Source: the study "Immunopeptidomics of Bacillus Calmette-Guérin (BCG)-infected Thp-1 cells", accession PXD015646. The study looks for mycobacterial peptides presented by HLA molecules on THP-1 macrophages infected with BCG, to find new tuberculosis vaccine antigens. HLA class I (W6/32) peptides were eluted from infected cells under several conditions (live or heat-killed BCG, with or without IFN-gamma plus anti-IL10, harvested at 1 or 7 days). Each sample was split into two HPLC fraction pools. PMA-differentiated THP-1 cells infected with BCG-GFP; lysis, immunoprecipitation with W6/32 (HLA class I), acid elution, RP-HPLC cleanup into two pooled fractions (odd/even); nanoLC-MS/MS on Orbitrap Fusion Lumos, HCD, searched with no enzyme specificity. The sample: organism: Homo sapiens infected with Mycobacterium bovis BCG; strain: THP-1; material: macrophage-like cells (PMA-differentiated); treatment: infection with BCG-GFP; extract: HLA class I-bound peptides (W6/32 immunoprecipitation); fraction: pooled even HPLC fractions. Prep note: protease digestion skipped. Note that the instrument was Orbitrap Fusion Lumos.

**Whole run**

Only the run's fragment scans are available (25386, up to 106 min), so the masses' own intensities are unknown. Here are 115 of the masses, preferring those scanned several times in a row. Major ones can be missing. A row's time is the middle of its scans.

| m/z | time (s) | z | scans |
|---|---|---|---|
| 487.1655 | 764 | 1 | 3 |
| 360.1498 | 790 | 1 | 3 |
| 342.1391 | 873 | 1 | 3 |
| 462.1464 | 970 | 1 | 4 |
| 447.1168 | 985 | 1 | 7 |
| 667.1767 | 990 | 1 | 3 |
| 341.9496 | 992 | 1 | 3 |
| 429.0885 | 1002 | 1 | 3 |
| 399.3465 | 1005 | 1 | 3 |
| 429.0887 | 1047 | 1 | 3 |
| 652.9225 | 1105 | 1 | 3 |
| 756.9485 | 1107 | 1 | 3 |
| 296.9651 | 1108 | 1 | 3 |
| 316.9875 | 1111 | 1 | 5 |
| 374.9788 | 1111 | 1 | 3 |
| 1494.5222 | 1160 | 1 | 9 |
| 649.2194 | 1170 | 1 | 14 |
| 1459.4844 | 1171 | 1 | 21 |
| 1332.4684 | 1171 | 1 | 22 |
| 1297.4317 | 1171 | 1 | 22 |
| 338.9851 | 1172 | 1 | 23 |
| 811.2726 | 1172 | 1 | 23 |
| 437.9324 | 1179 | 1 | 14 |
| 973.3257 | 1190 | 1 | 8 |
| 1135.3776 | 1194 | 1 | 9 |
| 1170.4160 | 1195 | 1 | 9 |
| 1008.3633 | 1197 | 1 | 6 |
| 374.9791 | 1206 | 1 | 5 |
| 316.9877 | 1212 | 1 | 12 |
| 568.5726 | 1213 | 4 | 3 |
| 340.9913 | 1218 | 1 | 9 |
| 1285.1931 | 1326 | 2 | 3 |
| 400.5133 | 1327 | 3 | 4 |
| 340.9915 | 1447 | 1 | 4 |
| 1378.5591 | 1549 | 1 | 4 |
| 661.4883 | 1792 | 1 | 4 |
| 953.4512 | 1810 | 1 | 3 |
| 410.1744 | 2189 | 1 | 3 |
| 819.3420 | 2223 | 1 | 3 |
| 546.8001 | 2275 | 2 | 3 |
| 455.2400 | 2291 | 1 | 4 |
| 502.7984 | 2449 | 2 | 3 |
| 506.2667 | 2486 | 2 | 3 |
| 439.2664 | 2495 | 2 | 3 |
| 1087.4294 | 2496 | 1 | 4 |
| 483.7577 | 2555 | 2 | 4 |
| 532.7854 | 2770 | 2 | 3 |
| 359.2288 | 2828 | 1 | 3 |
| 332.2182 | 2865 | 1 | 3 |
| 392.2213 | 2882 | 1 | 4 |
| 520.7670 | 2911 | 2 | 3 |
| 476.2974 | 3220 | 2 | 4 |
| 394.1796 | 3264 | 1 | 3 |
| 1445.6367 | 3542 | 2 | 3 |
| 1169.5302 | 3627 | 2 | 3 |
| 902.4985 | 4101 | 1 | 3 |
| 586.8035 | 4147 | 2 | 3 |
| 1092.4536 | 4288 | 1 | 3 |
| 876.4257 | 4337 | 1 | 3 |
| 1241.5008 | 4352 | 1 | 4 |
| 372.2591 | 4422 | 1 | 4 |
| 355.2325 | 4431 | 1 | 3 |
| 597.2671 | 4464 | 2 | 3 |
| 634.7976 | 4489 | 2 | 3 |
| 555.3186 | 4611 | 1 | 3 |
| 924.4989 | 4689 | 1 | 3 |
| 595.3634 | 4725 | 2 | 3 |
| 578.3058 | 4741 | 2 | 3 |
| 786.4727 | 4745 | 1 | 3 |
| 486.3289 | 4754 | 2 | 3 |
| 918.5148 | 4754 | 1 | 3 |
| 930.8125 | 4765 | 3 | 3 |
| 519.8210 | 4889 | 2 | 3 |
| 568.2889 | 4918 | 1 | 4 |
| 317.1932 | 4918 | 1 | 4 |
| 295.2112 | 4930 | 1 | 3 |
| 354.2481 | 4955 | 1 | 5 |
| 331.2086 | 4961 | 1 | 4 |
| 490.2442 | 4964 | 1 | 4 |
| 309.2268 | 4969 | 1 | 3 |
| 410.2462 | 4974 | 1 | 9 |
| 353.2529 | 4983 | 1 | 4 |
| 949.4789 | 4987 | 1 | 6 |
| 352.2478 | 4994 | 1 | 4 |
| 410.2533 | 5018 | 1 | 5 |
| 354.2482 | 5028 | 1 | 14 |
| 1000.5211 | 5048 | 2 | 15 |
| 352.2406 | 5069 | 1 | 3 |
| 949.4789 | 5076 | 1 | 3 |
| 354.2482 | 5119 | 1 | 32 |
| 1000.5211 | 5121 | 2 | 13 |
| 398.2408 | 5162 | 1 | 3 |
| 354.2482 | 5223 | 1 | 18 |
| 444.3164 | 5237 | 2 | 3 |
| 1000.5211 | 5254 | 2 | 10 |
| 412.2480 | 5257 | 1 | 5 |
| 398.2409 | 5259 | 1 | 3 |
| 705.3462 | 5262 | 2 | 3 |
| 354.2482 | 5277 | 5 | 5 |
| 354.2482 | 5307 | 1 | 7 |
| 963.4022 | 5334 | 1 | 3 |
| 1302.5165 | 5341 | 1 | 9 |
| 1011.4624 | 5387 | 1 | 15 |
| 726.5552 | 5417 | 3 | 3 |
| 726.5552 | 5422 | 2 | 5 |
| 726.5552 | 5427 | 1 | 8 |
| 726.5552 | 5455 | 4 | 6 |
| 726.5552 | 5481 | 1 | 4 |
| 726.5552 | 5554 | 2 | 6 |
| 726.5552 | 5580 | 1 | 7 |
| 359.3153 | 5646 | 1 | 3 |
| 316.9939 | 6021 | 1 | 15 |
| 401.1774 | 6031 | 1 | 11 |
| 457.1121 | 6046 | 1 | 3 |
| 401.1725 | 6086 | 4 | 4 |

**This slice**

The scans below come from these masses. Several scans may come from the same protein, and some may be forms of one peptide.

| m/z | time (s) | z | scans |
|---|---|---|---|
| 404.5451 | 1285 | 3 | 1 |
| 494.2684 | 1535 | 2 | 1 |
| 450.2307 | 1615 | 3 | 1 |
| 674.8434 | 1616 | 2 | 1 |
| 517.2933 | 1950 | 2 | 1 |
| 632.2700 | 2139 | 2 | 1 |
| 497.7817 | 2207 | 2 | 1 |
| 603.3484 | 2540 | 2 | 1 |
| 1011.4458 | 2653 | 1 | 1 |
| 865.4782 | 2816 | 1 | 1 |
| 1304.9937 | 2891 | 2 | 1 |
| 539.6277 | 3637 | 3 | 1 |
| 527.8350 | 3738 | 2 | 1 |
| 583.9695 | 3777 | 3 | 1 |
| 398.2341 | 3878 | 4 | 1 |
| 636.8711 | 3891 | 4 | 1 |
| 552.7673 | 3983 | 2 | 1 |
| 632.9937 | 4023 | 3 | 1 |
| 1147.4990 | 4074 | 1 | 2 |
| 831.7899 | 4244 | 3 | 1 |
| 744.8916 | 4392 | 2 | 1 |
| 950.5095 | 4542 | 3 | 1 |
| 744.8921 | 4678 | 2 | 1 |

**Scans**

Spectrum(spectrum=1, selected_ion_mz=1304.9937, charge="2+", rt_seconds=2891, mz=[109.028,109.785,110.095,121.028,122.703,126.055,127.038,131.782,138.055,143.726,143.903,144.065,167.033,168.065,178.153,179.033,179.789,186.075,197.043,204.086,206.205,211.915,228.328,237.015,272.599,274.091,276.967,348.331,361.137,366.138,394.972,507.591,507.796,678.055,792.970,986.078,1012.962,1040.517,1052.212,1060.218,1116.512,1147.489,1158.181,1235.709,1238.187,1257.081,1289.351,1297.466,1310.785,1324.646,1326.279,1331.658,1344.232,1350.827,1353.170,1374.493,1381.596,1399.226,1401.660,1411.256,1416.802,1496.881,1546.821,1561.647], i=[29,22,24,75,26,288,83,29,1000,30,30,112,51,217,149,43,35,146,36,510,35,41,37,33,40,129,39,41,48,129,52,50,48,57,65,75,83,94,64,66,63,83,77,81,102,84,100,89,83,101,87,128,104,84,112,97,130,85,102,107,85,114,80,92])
Peaks accounted for: -
Peptide call: unassigned

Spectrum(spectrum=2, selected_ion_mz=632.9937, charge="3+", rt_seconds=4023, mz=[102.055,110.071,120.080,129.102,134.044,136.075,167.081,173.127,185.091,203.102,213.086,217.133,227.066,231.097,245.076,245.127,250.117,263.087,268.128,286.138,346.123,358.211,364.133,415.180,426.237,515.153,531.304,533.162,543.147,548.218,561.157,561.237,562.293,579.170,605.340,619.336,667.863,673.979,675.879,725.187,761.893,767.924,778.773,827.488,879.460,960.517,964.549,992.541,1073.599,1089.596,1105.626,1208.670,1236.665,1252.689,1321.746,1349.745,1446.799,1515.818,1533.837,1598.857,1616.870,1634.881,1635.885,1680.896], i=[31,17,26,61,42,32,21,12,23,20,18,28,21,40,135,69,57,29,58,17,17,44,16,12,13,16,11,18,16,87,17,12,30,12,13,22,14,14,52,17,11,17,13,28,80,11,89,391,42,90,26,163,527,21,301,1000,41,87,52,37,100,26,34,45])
Peaks accounted for:
134.044: y_1 +D
263.087: y_2 +E
364.133: y_3 +T
548.218: y_5 +PS
879.460: b_6
992.541: b_7 +L
1089.596: b_8 +P
1236.665: b_9 +F
1349.745: b_10 +L
1446.799: b_11 +P
1533.837: b_12 +S
1634.881: b_13 +T
245.076: y_2-H2O
346.123: y_3-H2O
1515.818: b_12-H2O
1616.870: b_13-H2O
964.549: a_7
1208.670: a_9
1321.746: a_10
167.081: int(PS-H2O)
185.091: int(PS)
203.102: int(TE-CO)
213.086: int(TE-H2O)
217.133: int(PF-CO)
231.097: int(TE)
245.127: int(PF)
268.128: int(PST-H2O)
286.138: int(PST)
358.211: int(LPF)
415.180: int(PSTE)
102.055: Imm-E
110.071: Imm-H
120.080: Imm-F
136.075: Imm-Y
1635.885: b_13 isotope
Peptide call: FRKFHYLPFLPSTED
Certainty: confident
Protein: HLA class II histocompatibility antigen, DR alpha chain (HLA-DRA, P01903, Homo sapiens)

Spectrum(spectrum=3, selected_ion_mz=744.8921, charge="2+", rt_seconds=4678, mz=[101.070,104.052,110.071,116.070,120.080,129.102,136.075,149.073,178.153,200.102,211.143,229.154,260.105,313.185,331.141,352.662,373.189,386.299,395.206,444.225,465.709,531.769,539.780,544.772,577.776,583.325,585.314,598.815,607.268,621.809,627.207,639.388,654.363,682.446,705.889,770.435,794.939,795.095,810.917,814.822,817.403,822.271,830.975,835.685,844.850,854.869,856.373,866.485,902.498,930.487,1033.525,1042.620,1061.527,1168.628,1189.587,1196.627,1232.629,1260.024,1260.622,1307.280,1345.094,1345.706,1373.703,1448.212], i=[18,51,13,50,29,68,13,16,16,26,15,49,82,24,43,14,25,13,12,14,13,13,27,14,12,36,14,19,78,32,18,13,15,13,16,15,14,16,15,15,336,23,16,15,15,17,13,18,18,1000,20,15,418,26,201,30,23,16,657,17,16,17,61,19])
Peaks accounted for:
116.070: y_1 +P
229.154: y_2 +L
607.268: b_5
352.662: b_6++ +P
817.403: b_7 +L
930.487: b_8 +L
1061.527: b_9 +M
1189.587: b_10 +Q
1260.622: b_11 +A
1373.703: b_12 +L
211.143: y_2-H2O
866.485: b_8-CH4SO
1196.627: b_11-CH4SO
621.809: b_11-H2O++
902.498: a_8
1033.525: a_9
1232.629: a_11
1345.706: a_12
200.102: int(QA)
260.105: int(MQ)
313.185: int(QAL)
331.141: int(MQA)
373.189: int(LMQ)
444.225: int(LMQA)
583.325: int(PLLMQ)
654.363: int(PLLMQA)
101.070: Imm-Q
104.052: Imm-M
Peptide call: MRM[+15.9949]ATPLLMQALP
Certainty: tentative
Other possibilities: M[+15.9949]RMATPLLMQALP (doubtful)
The doubt is over which residue is modified.
Protein: HLA class II histocompatibility antigen gamma chain (CD74, P04233, Homo sapiens)

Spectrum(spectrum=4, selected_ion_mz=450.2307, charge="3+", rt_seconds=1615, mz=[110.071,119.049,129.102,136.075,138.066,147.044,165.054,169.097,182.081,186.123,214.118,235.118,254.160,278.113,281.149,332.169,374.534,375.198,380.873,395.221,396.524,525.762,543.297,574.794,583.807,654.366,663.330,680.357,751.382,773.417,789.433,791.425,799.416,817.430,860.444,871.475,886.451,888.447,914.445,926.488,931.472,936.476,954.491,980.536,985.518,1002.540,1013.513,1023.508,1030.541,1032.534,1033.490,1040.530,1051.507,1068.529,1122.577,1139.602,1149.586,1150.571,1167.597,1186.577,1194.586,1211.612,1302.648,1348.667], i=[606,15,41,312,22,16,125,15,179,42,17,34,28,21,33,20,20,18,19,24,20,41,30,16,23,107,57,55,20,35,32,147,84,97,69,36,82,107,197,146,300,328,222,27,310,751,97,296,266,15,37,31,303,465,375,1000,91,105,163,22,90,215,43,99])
Peaks accounted for:
182.081: y_1 +Y
281.149: y_2 +V
1211.612: y_10
235.118: b_2 +HP
663.330: b_6
332.169: b_6++
791.425: b_7 +K
954.491: b_8 +Y
1068.529: b_9 +N
1167.597: b_10 +V
1194.586: y_10-NH3
773.417: b_7-H2O
936.476: b_8-H2O
1051.507: b_9-NH3
525.762: b_9-H2O++
1149.586: b_10-H2O
1150.571: b_10-NH3
926.488: a_8
1040.530: a_9
1139.602: a_10
1348.667: parent
654.366: int(PRTGNK)
110.071: Imm-H
136.075: Imm-Y
Peptide call: HPRTGNKYNVY
Certainty: confident
Protein: Bifunctional glutamate/proline--tRNA ligase (EPRS1, P07814, Homo sapiens)

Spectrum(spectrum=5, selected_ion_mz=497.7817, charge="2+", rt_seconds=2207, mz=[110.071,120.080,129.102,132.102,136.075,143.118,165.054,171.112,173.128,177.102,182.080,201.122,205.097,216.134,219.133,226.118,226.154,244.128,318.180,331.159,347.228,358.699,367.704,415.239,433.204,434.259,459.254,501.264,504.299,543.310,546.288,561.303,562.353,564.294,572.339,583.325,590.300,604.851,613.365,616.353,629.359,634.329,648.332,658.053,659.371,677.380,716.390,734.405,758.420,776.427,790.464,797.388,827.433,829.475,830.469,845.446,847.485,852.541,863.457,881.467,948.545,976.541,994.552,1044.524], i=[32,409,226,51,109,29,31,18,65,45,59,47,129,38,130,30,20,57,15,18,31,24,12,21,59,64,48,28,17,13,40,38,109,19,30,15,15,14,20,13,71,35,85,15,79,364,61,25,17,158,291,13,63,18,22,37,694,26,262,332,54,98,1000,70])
Peaks accounted for:
132.102: y_1 +I
219.133: y_2 +S
347.228: y_3 +K
434.259: y_4 +S
562.353: y_5 +K
677.380: y_6 +D
790.464: y_7 +I
847.485: y_8 +G
205.097: b_2 +FG
318.180: b_3 +I
433.204: b_4 +D
561.303: b_5 +K
648.332: b_6 +S
776.427: b_7 +K
863.457: b_8 +S
201.122: y_2-H2O
659.371: y_6-H2O
829.475: y_8-H2O
415.239: y_8-H2O++
758.420: b_7-H2O
845.446: b_8-H2O
177.102: a_2
994.552: parent
143.118: int(GI-CO)
171.112: int(GI)
216.134: int(KS)
244.128: int(DK)
331.159: int(DKS)
459.254: int(DKSK)
120.080: Imm-F
Peptide call: FGIDKSKSI
Certainty: confident
Protein: Cytoplasmic dynein 2 light intermediate chain 1 (DYNC2LI1, Q8TCX1, Homo sapiens)

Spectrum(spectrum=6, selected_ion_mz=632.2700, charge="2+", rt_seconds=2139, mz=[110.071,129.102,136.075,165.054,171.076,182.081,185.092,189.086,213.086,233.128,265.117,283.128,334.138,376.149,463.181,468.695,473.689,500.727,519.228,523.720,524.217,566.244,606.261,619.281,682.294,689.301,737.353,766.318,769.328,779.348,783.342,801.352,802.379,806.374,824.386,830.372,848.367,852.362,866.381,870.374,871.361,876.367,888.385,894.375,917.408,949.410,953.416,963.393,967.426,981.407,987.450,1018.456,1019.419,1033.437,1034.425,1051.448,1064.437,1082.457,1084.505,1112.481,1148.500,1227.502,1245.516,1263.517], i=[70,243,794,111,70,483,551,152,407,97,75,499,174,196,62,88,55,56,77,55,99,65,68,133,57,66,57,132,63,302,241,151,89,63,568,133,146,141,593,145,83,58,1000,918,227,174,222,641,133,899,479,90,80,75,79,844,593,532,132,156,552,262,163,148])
Peaks accounted for:
182.081: y_1 +Y
283.128: y_2 +T
801.352: y_6
888.385: y_7 +S
1051.448: y_8 +Y
1148.500: y_9 +P
213.086: b_2 +DP
376.149: b_3 +Y
463.181: b_4 +S
619.281: b_5 +R
766.318: b_6 +M[+15.9949]
894.375: b_7 +Q
981.407: b_8 +S
1082.457: b_9 +T
265.117: y_2-H2O
737.353: y_6-CH4SO
783.342: y_6-H2O
824.386: y_7-CH4SO
870.374: y_7-H2O
871.361: y_7-NH3
987.450: y_8-CH4SO
1033.437: y_8-H2O
1034.425: y_8-NH3
1084.505: y_9-CH4SO
566.244: y_9-NH3++
830.372: b_7-CH4SO
876.367: b_7-H2O
917.408: b_8-CH4SO
963.393: b_8-H2O
1018.456: b_9-CH4SO
1064.437: b_9-H2O
185.092: a_2
866.381: a_7
953.416: a_8
171.076: int(ST-H2O)
189.086: int(ST)
779.348: int(PYSRM[+15.9949]Q)
136.075: Imm-Y
Peptide call: DPYSRM[+15.9949]QSTY
Certainty: confident
Protein: Double-stranded RNA-binding protein Staufen homolog 1 (STAU1, O95793, Homo sapiens)

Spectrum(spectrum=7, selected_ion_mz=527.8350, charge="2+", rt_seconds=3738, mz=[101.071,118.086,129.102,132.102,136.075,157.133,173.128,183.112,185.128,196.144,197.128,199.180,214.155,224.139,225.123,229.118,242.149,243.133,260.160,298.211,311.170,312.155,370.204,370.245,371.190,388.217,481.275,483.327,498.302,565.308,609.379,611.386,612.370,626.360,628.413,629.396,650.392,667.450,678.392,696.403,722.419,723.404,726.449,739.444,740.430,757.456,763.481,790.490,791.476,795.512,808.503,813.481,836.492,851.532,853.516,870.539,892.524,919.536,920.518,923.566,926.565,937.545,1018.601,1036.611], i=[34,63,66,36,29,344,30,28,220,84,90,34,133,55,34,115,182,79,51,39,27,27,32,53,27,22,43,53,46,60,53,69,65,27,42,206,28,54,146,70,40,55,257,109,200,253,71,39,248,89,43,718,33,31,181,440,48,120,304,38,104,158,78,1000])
Peaks accounted for:
132.102: y_1 +L
260.160: y_2 +Q
388.217: y_3 +Q
629.396: y_5 +KL
757.456: y_6 +Q
870.539: y_7 +L
185.128: b_2 +AL
298.211: b_3 +L
667.450: b_6 +QKL
795.512: b_7 +Q
923.566: b_8 +Q
242.149: y_2-H2O
243.133: y_2-NH3
370.204: y_3-H2O
371.190: y_3-NH3
612.370: y_5-NH3
740.430: y_6-NH3
853.516: y_7-NH3
157.133: a_2
370.245: int(LQK)
483.327: int(LLQK)
498.302: int(QKLQ)
101.071: Imm-Q
Peptide call: ALLQKLQQL
Certainty: confident
Protein: 5'-3' exonuclease PLD4 (PLD4, Q96BZ4, Homo sapiens)

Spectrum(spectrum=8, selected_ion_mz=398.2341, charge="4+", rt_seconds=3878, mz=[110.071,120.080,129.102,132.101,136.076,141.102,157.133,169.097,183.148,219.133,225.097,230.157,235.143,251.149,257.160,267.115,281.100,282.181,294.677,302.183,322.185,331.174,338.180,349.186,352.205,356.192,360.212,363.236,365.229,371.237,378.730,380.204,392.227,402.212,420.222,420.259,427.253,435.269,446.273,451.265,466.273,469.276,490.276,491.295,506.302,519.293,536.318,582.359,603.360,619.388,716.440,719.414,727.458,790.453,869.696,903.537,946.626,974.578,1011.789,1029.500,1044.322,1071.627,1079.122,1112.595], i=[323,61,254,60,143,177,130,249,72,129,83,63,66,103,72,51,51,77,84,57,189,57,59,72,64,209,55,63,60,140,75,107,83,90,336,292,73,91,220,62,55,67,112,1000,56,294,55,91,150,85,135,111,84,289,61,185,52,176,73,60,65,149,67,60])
Peaks accounted for:
132.101: y_1 +L
219.133: y_2 +S
356.192: y_3 +H
469.276: y_4 +I
235.143: y_4++
582.359: y_5 +L
719.414: y_6 +H
360.212: y_6++
790.453: y_7 +A
903.537: y_8 +I
974.578: y_9 +A
1071.627: y_10 +P
536.318: y_10++
257.160: b_3 +AGK
420.222: b_4 +Y
519.293: b_5 +V
338.180: y_3-H2O
451.265: y_4-H2O
120.080: b_3-H2O++
402.212: b_4-H2O
427.253: b_9-H2O++
392.227: a_4
491.295: a_5
141.102: int(PA-CO)
169.097: int(PA)
225.097: int(HS)
251.149: int(HL)
282.181: int(PAI)
322.185: int(IAH)
349.186: int(GKY)
435.269: int(IAHL)
490.276: int(PAIAH)
603.360: int(PAIAHL)
110.071: Imm-H
136.076: Imm-Y
Peptide call: AGKYVPAIAHLIHSL
Certainty: confident
Protein: Probable serine carboxypeptidase CPVL (CPVL, Q9H3G5, Homo sapiens)

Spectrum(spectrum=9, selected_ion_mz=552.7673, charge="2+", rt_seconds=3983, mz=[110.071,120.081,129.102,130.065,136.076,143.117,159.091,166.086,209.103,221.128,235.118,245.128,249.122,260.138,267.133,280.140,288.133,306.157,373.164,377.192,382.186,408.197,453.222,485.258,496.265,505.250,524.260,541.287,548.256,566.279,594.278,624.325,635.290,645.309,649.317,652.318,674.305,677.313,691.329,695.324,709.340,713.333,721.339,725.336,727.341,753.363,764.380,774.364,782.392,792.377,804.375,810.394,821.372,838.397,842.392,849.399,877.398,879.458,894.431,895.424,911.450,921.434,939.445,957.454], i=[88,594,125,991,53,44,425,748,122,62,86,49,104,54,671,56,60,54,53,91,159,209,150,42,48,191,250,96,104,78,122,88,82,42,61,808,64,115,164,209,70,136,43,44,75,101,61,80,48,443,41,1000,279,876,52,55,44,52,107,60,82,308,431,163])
Peaks accounted for:
166.086: y_1 +F
267.133: y_2 +T
957.454: y_8
245.128: b_2 +FP
382.186: b_3 +H
453.222: b_4 +A
524.260: b_5 +A
652.318: b_6 +Q
838.397: b_7 +W
939.445: b_8 +T
249.122: y_2-H2O
842.392: y_7-H2O
635.290: b_6-NH3
821.372: b_7-NH3
921.434: b_8-H2O
496.265: a_5
624.325: a_6
911.450: a_8
209.103: int(HA)
235.118: int(PH)
260.138: int(WT-CO)
280.140: int(HAA)
288.133: int(WT)
306.157: int(PHA)
377.192: int(PHAA)
408.197: int(HAAQ)
505.250: int(PHAAQ)
691.329: int(PHAAQW)
110.071: Imm-H
120.081: Imm-F
159.091: Imm-W
Peptide call: FPHAAQWTF
Certainty: confident
Protein: Macrosialin (CD68, P34810, Homo sapiens)

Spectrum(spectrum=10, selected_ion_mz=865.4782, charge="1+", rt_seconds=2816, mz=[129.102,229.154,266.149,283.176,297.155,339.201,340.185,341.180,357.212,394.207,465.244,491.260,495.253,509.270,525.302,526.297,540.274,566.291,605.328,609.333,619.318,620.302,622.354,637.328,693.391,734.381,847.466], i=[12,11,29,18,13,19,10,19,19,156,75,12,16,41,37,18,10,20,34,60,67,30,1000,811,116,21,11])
Peaks accounted for:
229.154: y_2 +PL
357.212: y_3 +Q
525.302: y_5 +PA
622.354: y_6 +P
693.391: y_7 +A
341.180: b_4
509.270: b_6 +PA
637.328: b_7 +Q
734.381: b_8 +P
339.201: y_3-H2O
605.328: y_6-NH3
491.260: b_6-H2O
619.318: b_7-H2O
620.302: b_7-NH3
609.333: a_7
847.466: parent-H2O
266.149: int(APP)
297.155: int(PAQ)
394.207: int(PPAQ)
Peptide call: TAAPPAQPL
Certainty: confident
Protein: Bromodomain-containing protein 2 (BRD2, P25440, Homo sapiens)

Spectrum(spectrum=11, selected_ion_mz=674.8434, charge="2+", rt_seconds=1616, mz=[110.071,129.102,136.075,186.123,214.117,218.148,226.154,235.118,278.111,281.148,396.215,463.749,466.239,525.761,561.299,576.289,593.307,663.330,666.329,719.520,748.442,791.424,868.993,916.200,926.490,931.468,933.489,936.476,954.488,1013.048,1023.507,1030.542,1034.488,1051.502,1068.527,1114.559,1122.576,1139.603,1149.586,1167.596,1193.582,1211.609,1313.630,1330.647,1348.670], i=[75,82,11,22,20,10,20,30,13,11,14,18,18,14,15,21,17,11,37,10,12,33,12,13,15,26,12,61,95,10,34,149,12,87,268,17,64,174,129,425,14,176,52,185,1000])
Same neutral mass as scan 4, at another charge and at about the same time. The peaks in common include scan 4's b_2, b_6, b_7, b_8, b_9, b_10, y_2 and y_10.
Peaks accounted for:
281.148: y_2 +VY
1114.559: y_9
1211.609: y_10 +P
235.118: b_2 +HP
663.330: b_6
791.424: b_7 +K
396.215: b_7++
954.488: b_8 +Y
1068.527: b_9 +N
1167.596: b_10 +V
936.476: b_8-H2O
1051.502: b_9-NH3
525.761: b_9-H2O++
1149.586: b_10-H2O
926.490: a_8
1139.603: a_10
666.329: parent-NH3++
1348.670: parent
186.123: int(NV-CO)
214.117: int(NV)
278.111: int(YN)
110.071: Imm-H
136.075: Imm-Y
Peptide call: HPRTGNKYNVY
Certainty: confident
Protein: Bifunctional glutamate/proline--tRNA ligase (EPRS1, P07814, Homo sapiens)

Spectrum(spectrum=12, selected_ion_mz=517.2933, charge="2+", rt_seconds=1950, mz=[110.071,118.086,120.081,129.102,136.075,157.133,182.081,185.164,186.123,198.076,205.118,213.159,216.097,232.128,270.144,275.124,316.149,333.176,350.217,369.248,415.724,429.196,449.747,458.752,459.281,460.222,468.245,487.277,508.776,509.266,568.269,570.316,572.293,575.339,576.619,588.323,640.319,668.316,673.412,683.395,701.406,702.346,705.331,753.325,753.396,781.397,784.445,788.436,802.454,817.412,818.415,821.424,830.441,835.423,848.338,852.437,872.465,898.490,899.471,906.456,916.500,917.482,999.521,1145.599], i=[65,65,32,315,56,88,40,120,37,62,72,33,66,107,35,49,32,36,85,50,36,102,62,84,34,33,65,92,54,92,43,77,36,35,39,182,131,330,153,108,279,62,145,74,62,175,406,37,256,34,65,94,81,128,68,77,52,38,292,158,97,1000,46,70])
Peaks accounted for:
118.086: y_1 +V
232.128: y_2 +N
333.176: y_3 +T
821.424: y_7
213.159: b_2 +VL
350.217: b_3 +H
487.277: b_4 +H
588.323: b_5 +T
701.406: b_6 +L
802.454: b_7 +T
916.500: b_8 +N
458.752: b_8++
316.149: y_3-NH3
917.482: y_8-NH3
570.316: b_5-H2O
683.395: b_6-H2O
784.445: b_7-H2O
898.490: b_8-H2O
899.471: b_8-NH3
449.747: b_8-H2O++
185.164: a_2
459.281: a_4
673.412: a_6
508.776: parent-NH3++
216.097: int(TN)
275.124: int(HH)
110.071: Imm-H
Peptide call: VLHHTLTNV
Certainty: confident
Protein: eIF-2-alpha kinase GCN2 (EIF2AK4, Q9P2K8, Homo sapiens)

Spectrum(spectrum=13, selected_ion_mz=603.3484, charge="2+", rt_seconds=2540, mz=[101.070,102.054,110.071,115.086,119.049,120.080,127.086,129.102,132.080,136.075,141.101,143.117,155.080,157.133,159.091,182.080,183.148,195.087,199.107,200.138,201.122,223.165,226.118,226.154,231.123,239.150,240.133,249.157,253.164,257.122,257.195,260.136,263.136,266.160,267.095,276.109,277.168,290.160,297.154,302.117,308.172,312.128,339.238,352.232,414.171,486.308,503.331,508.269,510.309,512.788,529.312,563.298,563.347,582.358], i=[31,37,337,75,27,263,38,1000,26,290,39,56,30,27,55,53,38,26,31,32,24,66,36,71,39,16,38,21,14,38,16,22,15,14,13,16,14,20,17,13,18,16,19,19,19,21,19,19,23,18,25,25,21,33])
Peaks accounted for: -
Peptide call: no confident match

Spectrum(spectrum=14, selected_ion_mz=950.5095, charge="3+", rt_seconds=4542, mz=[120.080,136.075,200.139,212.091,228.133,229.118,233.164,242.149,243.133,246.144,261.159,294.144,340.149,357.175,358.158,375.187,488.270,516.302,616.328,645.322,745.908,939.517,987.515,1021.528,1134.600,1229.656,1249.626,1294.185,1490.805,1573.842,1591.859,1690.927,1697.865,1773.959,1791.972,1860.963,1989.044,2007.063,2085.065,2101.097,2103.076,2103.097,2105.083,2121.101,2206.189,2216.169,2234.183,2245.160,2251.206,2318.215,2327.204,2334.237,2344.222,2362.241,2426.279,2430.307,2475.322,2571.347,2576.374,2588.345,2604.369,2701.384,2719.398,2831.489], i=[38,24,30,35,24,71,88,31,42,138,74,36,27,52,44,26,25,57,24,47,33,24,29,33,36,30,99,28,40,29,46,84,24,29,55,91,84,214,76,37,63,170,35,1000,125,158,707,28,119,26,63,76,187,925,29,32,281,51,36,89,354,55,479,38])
Peaks accounted for:
246.144: y_2 +NL
375.187: y_3 +E
488.270: y_4 +L
616.328: y_5 +Q
2426.279: y_21
261.159: b_2 +FL
1134.600: b_9
1249.626: b_10 +D
1490.805: b_12 +KL
745.908: b_12++
1591.859: b_13 +T
1690.927: b_14 +V
1791.972: b_15 +T
2007.063: b_17 +SQ
2121.101: b_18 +N
2234.183: b_19 +L
2362.241: b_20 +Q
2475.322: b_21 +L
2604.369: b_22 +E
228.133: y_2-H2O
229.118: y_2-NH3
357.175: y_3-H2O
358.158: y_3-NH3
2571.347: y_22-H2O
1573.842: b_13-H2O
1773.959: b_15-H2O
1989.044: b_17-H2O
2103.097: b_18-H2O
2216.169: b_19-H2O
2344.222: b_20-H2O
1229.656: b_21-NH3++
1294.185: b_22-NH3++
2701.384: b_23-NH3
233.164: a_2
2206.189: a_19
2334.237: a_20
2576.374: a_22
242.149: int(LQ)
243.133: int(LE)
120.080: Imm-F
136.075: Imm-Y
Peptide call: FLYQQQGRLDKLTVTSQNLQLENL
Certainty: confident
Protein: HLA class II histocompatibility antigen gamma chain (CD74, P04233, Homo sapiens)

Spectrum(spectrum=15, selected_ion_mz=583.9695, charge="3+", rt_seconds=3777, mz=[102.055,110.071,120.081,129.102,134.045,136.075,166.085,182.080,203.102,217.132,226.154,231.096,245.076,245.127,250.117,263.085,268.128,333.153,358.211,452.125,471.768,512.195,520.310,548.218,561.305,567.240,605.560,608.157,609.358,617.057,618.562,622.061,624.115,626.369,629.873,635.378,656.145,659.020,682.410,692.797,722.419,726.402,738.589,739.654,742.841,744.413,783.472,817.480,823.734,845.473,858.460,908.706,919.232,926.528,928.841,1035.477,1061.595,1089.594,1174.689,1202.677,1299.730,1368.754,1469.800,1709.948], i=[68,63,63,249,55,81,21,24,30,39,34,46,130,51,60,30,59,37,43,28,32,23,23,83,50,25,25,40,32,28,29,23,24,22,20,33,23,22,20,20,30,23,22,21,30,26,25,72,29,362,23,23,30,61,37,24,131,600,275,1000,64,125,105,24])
Against scan 2, this peptide measures about 147.07 Da lighter. The peaks in common include scan 2's y_1, y_2 and y_5. Moved by the same mass: scan 2's b_7 to 845.473 (b_6 here), b_9 to 1089.594 (b_8 here), b_10 to 1202.677 (b_9 here), b_11 to 1299.730 (b_10 here).
Peaks accounted for:
134.045: y_1 +D
263.085: y_2 +E
548.218: y_5 +PST
845.473: b_6
471.768: b_7++ +P
1089.594: b_8 +F
1202.677: b_9 +L
1299.730: b_10 +P
744.413: b_12++ +ST
245.076: y_2-H2O
1368.754: b_11-H2O
1469.800: b_12-H2O
817.480: a_6
1061.595: a_8
1174.689: a_9
203.102: int(TE-CO)
217.132: int(PF-CO)
231.096: int(TE)
245.127: int(PF)
358.211: int(LPF)
102.055: Imm-E
110.071: Imm-H
120.081: Imm-F
136.075: Imm-Y
Peptide call: RKFHYLPFLPSTED
Certainty: fairly confident
Protein: HLA class II histocompatibility antigen, DR alpha chain (HLA-DRA, P01903, Homo sapiens)

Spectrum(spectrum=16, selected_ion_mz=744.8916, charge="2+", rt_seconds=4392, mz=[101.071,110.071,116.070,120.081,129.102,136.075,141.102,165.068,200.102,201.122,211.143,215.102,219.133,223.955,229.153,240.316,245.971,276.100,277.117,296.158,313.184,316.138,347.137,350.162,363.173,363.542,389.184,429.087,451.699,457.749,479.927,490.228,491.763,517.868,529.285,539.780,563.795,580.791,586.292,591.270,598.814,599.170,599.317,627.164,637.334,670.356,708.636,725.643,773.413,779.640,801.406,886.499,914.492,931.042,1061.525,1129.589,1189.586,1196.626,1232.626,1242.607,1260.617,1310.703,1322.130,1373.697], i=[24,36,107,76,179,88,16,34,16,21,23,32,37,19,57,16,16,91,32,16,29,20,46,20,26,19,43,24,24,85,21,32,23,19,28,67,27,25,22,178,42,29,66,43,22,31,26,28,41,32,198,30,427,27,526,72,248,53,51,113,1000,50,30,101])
Peaks accounted for:
116.070: y_1 +P
229.153: y_2 +L
490.228: b_4
591.270: b_5 +T
801.406: b_7 +PL
914.492: b_8 +L
457.749: b_8++
1061.525: b_9 +M[+15.9949]
1189.586: b_10 +Q
1260.617: b_11 +A
1373.697: b_12 +L
211.143: y_2-H2O
670.356: y_12-H2O++
586.292: b_10-H2O++
1196.626: b_11-CH4SO
1242.607: b_11-H2O
773.413: a_7
886.499: a_8
1232.626: a_11
200.102: int(QA)
276.100: int(M[+15.9949]Q)
313.184: int(QAL)
347.137: int(M[+15.9949]QA)
389.184: int(LM[+15.9949]Q)
599.317: int(PLLM[+15.9949]Q)
101.071: Imm-Q
Peptide call: MRMATPLLM[+15.9949]QALP
Certainty: confident
Protein: HLA class II histocompatibility antigen gamma chain (CD74, P04233, Homo sapiens)

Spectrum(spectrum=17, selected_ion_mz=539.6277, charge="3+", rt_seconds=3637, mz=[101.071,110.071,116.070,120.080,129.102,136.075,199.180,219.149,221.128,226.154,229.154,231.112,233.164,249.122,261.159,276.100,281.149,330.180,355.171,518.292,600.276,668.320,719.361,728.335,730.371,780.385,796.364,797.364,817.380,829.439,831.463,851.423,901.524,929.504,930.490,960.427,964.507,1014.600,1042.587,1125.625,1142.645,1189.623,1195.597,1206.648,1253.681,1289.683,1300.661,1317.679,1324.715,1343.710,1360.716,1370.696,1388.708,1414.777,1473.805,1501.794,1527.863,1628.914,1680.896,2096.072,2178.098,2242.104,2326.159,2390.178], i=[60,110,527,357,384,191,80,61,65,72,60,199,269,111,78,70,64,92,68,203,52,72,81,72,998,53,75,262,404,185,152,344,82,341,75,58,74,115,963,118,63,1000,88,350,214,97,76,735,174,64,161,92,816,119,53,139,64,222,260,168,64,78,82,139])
Against scan 16, the neutral mass is about 128.09 Da heavier. The peaks in common include scan 16's y_1 and y_2. Shifted by that mass: that scan's b_5 to 719.361 (b_6 here), b_7 to 929.504 (b_8 here), b_8 to 1042.587 (b_9 here), b_9 to 1189.623 (b_10 here), b_10 to 1317.679 (b_11 here).
Peaks accounted for:
116.070: y_1 +P
229.154: y_2 +L
719.361: b_6
929.504: b_8 +PL
1042.587: b_9 +L
1189.623: b_10 +M[+15.9949]
1317.679: b_11 +Q
1388.708: b_12 +A
1501.794: b_13 +L
1125.625: b_10-CH4SO
1253.681: b_11-CH4SO
1300.661: b_11-NH3
1324.715: b_12-CH4SO
1370.696: b_12-H2O
1289.683: a_11
1360.716: a_12
1473.805: a_13
518.292: parent-CH4SO+++
101.071: Imm-Q
Peptide call: KMRMATPLLM[+15.9949]QALP
Certainty: confident
Protein: HLA class II histocompatibility antigen gamma chain (CD74, P04233, Homo sapiens)

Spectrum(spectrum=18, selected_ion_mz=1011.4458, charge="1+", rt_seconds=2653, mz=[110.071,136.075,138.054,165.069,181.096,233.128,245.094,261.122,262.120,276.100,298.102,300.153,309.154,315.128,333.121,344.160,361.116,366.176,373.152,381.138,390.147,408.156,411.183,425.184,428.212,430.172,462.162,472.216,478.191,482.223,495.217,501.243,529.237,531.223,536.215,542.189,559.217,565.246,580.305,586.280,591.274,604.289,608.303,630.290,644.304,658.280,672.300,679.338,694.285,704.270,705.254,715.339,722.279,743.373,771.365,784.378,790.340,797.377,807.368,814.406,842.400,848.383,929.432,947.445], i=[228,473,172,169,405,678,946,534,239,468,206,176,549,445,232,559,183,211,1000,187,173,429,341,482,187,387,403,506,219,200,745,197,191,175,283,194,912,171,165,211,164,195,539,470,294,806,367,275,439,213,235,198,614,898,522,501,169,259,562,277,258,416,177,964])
Peaks accounted for:
604.289: y_6
848.383: y_8 +PM[+15.9949]
261.122: b_2 +YP
408.156: b_3 +M[+15.9949]
536.215: b_4 +Q
722.279: b_6 +GE
586.280: y_6-H2O
784.378: y_8-CH4SO
344.160: b_3-CH4SO
472.216: b_4-CH4SO
529.237: b_5-CH4SO
658.280: b_6-CH4SO
704.270: b_6-H2O
705.254: b_6-NH3
771.365: b_7-CH4SO
842.400: b_8-CH4SO
233.128: a_2
694.285: a_6
947.445: parent-CH4SO
136.075: Imm-Y
Peptide call: YPM[+15.9949]QGELAS
Certainty: confident
Protein: CXXC-type zinc finger protein 5 (CXXC5, Q7LFL8, Homo sapiens)

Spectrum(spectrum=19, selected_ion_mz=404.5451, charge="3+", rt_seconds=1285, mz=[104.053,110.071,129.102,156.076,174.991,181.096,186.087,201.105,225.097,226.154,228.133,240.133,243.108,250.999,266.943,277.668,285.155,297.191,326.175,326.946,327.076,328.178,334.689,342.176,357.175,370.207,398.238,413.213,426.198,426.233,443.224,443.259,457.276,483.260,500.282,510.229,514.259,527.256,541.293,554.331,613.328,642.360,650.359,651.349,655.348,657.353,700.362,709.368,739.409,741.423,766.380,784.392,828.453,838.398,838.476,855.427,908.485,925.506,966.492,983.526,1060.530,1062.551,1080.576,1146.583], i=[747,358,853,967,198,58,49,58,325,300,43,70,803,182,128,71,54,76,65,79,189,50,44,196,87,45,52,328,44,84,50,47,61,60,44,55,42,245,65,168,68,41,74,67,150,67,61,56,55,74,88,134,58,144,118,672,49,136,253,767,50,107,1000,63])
Peaks accounted for:
156.076: y_1 +H
243.108: y_2 +S
342.176: y_3 +V
413.213: y_4 +A
527.256: y_5 +N
655.348: y_6 +K
328.178: y_6++
784.392: y_7 +E
855.427: y_8 +A
983.526: y_9 +K
1080.576: y_10 +P
225.097: y_2-H2O
510.229: y_5-NH3
766.380: y_7-H2O
838.398: y_8-NH3
966.492: y_9-NH3
483.260: y_9-H2O++
201.105: a_2
186.087: int(NA)
226.154: int(PK)
285.155: int(NAV)
297.191: int(PKA)
426.233: int(PKAE)
443.224: int(AEKN)
457.276: int(KAEK)
554.331: int(PKAEK)
104.053: Imm-M
110.071: Imm-H
Peptide call: MPKAEKNAVSH
Certainty: confident
Protein: Inosine triphosphate pyrophosphatase (ITPA, Q9BY32, Homo sapiens)

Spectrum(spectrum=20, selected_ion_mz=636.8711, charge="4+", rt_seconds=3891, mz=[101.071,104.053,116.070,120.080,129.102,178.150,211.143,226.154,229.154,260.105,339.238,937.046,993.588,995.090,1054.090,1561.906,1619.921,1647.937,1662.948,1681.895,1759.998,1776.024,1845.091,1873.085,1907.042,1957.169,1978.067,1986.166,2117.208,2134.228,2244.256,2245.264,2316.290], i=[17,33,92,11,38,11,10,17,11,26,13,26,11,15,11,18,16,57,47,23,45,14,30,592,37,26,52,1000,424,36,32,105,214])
Against scan 17, the neutral mass is about 927.59 Da heavier. Recurring here: that scan's y_1 and y_2. Shifted by that mass: that scan's b_10 to 2117.208 (b_19 here), b_11 to 2245.264 (b_20 here), b_12 to 2316.290 (b_21 here).
Peaks accounted for:
116.070: y_1 +P
229.154: y_2 +L
211.143: b_2 +LP
339.238: b_3 +K
1561.906: b_14
1662.948: b_15 +T
1759.998: b_16 +P
1873.085: b_17 +L
937.046: b_17++
1986.166: b_18 +L
993.588: b_18++
2117.208: b_19 +M
2245.264: b_20 +Q
2316.290: b_21 +A
1845.091: a_17
226.154: int(PK)
260.105: int(MQ)
101.071: Imm-Q
104.053: Imm-M
Peptide call: LPKPPKPVSKMRMATPLLMQALP
Certainty: confident
Protein: HLA class II histocompatibility antigen gamma chain (CD74, P04233, Homo sapiens)

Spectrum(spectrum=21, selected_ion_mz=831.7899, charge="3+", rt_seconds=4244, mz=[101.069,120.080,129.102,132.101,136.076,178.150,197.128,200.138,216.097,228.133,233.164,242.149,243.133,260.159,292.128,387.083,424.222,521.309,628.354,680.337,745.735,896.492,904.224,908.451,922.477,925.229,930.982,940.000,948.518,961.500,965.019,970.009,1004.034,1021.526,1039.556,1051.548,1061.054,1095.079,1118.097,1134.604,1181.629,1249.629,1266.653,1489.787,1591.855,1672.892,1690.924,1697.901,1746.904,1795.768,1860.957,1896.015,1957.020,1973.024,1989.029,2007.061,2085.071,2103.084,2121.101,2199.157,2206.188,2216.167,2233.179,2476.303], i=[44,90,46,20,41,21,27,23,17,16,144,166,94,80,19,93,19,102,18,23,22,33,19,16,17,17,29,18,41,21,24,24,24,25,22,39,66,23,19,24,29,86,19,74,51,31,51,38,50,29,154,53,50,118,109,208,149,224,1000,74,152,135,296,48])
Compared with scan 14, the neutral mass is about 356.16 Da lighter. The peaks in common include scan 14's b_9, b_10, b_13, b_14, b_17 and b_18.
Peaks accounted for:
132.101: y_1 +L
260.159: y_2 +Q
2233.179: y_19
424.222: b_3 +FLY
680.337: b_5 +QQ
1021.526: b_8 +QGR
1134.604: b_9 +L
1249.629: b_10 +D
1591.855: b_13 +KLT
1690.924: b_14 +V
896.492: b_15++ +T
940.000: b_16++ +S
2007.061: b_17 +Q
1004.034: b_17++
2121.101: b_18 +N
1061.054: b_18++
1181.629: b_20++ +LQ
242.149: y_2-H2O
243.133: y_2-NH3
2103.084: b_18-H2O
2216.167: b_19-H2O
233.164: a_2
200.138: int(NL-CO)
216.097: int(SQ)
228.133: int(NL)
292.128: int(YQ)
120.080: Imm-F
136.076: Imm-Y
Peptide call: FLYQQQGRLDKLTVTSQNLQL
Certainty: confident
Protein: HLA class II histocompatibility antigen gamma chain (CD74, P04233, Homo sapiens)

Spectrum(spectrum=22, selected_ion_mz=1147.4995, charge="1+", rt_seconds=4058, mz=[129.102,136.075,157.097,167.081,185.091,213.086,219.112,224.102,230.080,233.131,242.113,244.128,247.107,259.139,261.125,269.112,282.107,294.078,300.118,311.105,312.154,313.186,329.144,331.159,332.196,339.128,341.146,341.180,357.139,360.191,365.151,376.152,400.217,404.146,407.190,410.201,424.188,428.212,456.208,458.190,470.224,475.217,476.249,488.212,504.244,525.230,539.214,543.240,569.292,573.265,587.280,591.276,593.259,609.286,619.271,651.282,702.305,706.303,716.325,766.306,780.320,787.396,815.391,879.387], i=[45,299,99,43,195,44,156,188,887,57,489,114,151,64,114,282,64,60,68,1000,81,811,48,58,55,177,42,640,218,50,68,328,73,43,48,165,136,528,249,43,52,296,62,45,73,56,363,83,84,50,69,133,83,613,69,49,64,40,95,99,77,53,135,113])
Peaks accounted for:
269.112: y_2 +SY
609.286: y_6
311.105: b_2 +YM[+15.9949]
424.188: b_3 +I
539.214: b_4 +D
780.320: b_7 +PSG
879.387: b_8 +V
407.190: y_4-H2O
591.276: y_6-H2O
706.303: y_7-H2O
247.107: b_2-CH4SO
360.191: b_3-CH4SO
475.217: b_4-CH4SO
716.325: b_7-CH4SO
815.391: b_8-CH4SO
224.102: int(PSG-H2O)
242.113: int(PSG)
244.128: int(SGV)
282.107: int(DPS-H2O)
300.118: int(DPS)
331.159: int(SGVS)
341.180: int(PSGV)
357.139: int(DPSG)
376.152: int(M[+15.9949]ID)
428.212: int(PSGVS)
136.075: Imm-Y
Peptide call: YM[+15.9949]IDPSGVSY
Certainty: confident
Protein: Proteasome subunit alpha type-3 (PSMA3, P25788, Homo sapiens)

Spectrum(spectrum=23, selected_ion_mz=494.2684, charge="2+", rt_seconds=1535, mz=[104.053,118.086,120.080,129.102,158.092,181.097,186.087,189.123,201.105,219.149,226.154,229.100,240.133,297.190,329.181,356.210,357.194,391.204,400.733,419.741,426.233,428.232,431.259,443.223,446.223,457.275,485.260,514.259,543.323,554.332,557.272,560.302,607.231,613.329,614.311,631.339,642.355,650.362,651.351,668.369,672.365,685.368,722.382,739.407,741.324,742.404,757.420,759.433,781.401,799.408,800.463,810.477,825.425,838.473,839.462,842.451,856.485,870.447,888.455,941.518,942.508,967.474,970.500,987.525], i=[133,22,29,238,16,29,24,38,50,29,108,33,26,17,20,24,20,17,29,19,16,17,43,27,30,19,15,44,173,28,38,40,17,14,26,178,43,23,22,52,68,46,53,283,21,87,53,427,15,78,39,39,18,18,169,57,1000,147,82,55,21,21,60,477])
Against scan 19, this peptide measures about 224.09 Da lighter. Shifted by that mass: scan 19's y_3 to 118.086 (y_1 here), y_4 to 189.123 (y_2 here), y_6 to 431.259 (y_4 here), y_7 to 560.302 (y_5 here), y_8 to 631.339 (y_6 here).
Peaks accounted for:
118.086: y_1 +V
189.123: y_2 +A
431.259: y_4 +KN
560.302: y_5 +E
631.339: y_6 +A
759.433: y_7 +K
856.485: y_8 +P
229.100: b_2 +MP
357.194: b_3 +K
428.232: b_4 +A
557.272: b_5 +E
685.368: b_6 +K
799.408: b_7 +N
870.447: b_8 +A
613.329: y_6-H2O
614.311: y_6-NH3
742.404: y_7-NH3
838.473: y_8-H2O
839.462: y_8-NH3
419.741: y_8-H2O++
781.401: b_7-H2O
391.204: b_7-H2O++
201.105: a_2
842.451: a_8
485.260: parent-H2O++
987.525: parent
158.092: int(NA-CO)
186.087: int(NA)
226.154: int(PK)
297.190: int(PKA)
329.181: int(KAE)
426.233: int(PKAE)
443.223: int(AEKN)
457.275: int(KAEK)
554.332: int(PKAEK)
668.369: int(PKAEKN)
104.053: Imm-M
Peptide call: MPKAEKNAV
Certainty: confident
Protein: Inosine triphosphate pyrophosphatase (ITPA, Q9BY32, Homo sapiens)

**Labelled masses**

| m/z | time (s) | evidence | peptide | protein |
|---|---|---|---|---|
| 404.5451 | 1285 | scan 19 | MPKAEKNAVSH | ITPA |
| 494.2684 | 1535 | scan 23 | MPKAEKNAV | ITPA |
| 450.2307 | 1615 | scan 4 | HPRTGNKYNVY | EPRS1 |
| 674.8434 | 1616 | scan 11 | HPRTGNKYNVY | EPRS1 |
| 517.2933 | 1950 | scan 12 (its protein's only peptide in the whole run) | VLHHTLTNV | EIF2AK4 (rests on one peptide) |
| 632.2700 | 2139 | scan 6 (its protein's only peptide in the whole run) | DPYSRM[+15.9949]QSTY | STAU1 (rests on one peptide) |
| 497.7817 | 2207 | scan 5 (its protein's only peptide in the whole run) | FGIDKSKSI | DYNC2LI1 (rests on one peptide) |
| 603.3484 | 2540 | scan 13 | unassigned | - |
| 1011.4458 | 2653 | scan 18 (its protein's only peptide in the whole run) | YPM[+15.9949]QGELAS | CXXC5 (rests on one peptide) |
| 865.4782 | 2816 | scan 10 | TAAPPAQPL | BRD2 |
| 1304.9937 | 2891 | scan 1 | unassigned | - |
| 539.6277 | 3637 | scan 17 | KMRMATPLLM[+15.9949]QALP | CD74 |
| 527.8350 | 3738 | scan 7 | ALLQKLQQL | PLD4 |
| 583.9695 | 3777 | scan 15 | RKFHYLPFLPSTED | HLA-DRA |
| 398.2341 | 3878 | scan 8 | AGKYVPAIAHLIHSL | CPVL |
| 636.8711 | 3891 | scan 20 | LPKPPKPVSKMRMATPLLMQALP | CD74 |
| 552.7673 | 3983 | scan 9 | FPHAAQWTF | CD68 |
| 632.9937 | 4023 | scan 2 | FRKFHYLPFLPSTED | HLA-DRA |
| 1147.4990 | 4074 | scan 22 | YM[+15.9949]IDPSGVSY | PSMA3 |
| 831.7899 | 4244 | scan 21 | FLYQQQGRLDKLTVTSQNLQL | CD74 |
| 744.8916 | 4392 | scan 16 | MRMATPLLM[+15.9949]QALP | CD74 |
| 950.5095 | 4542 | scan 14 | FLYQQQGRLDKLTVTSQNLQLENL | CD74 |
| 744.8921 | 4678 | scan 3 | MRM[+15.9949]ATPLLMQALP (site uncertain) | CD74 |

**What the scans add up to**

- Scans 2 and 15: 2 peptides of HLA class II histocompatibility antigen, DR alpha chain (HLA-DRA, P01903, Homo sapiens). These scans cover residues 170-184 of its 254 residues.
- Scans 3, 14, 16, 17, 20 and 21: 5 peptides of HLA class II histocompatibility antigen gamma chain (CD74, P04233, Homo sapiens). These scans cover residues 70-93 and 97-119 of its 296 residues.
- Scans 19 and 23: 2 peptides of Inosine triphosphate pyrophosphatase (ITPA, Q9BY32, Homo sapiens). These scans cover residues 167-177 of its 194 residues.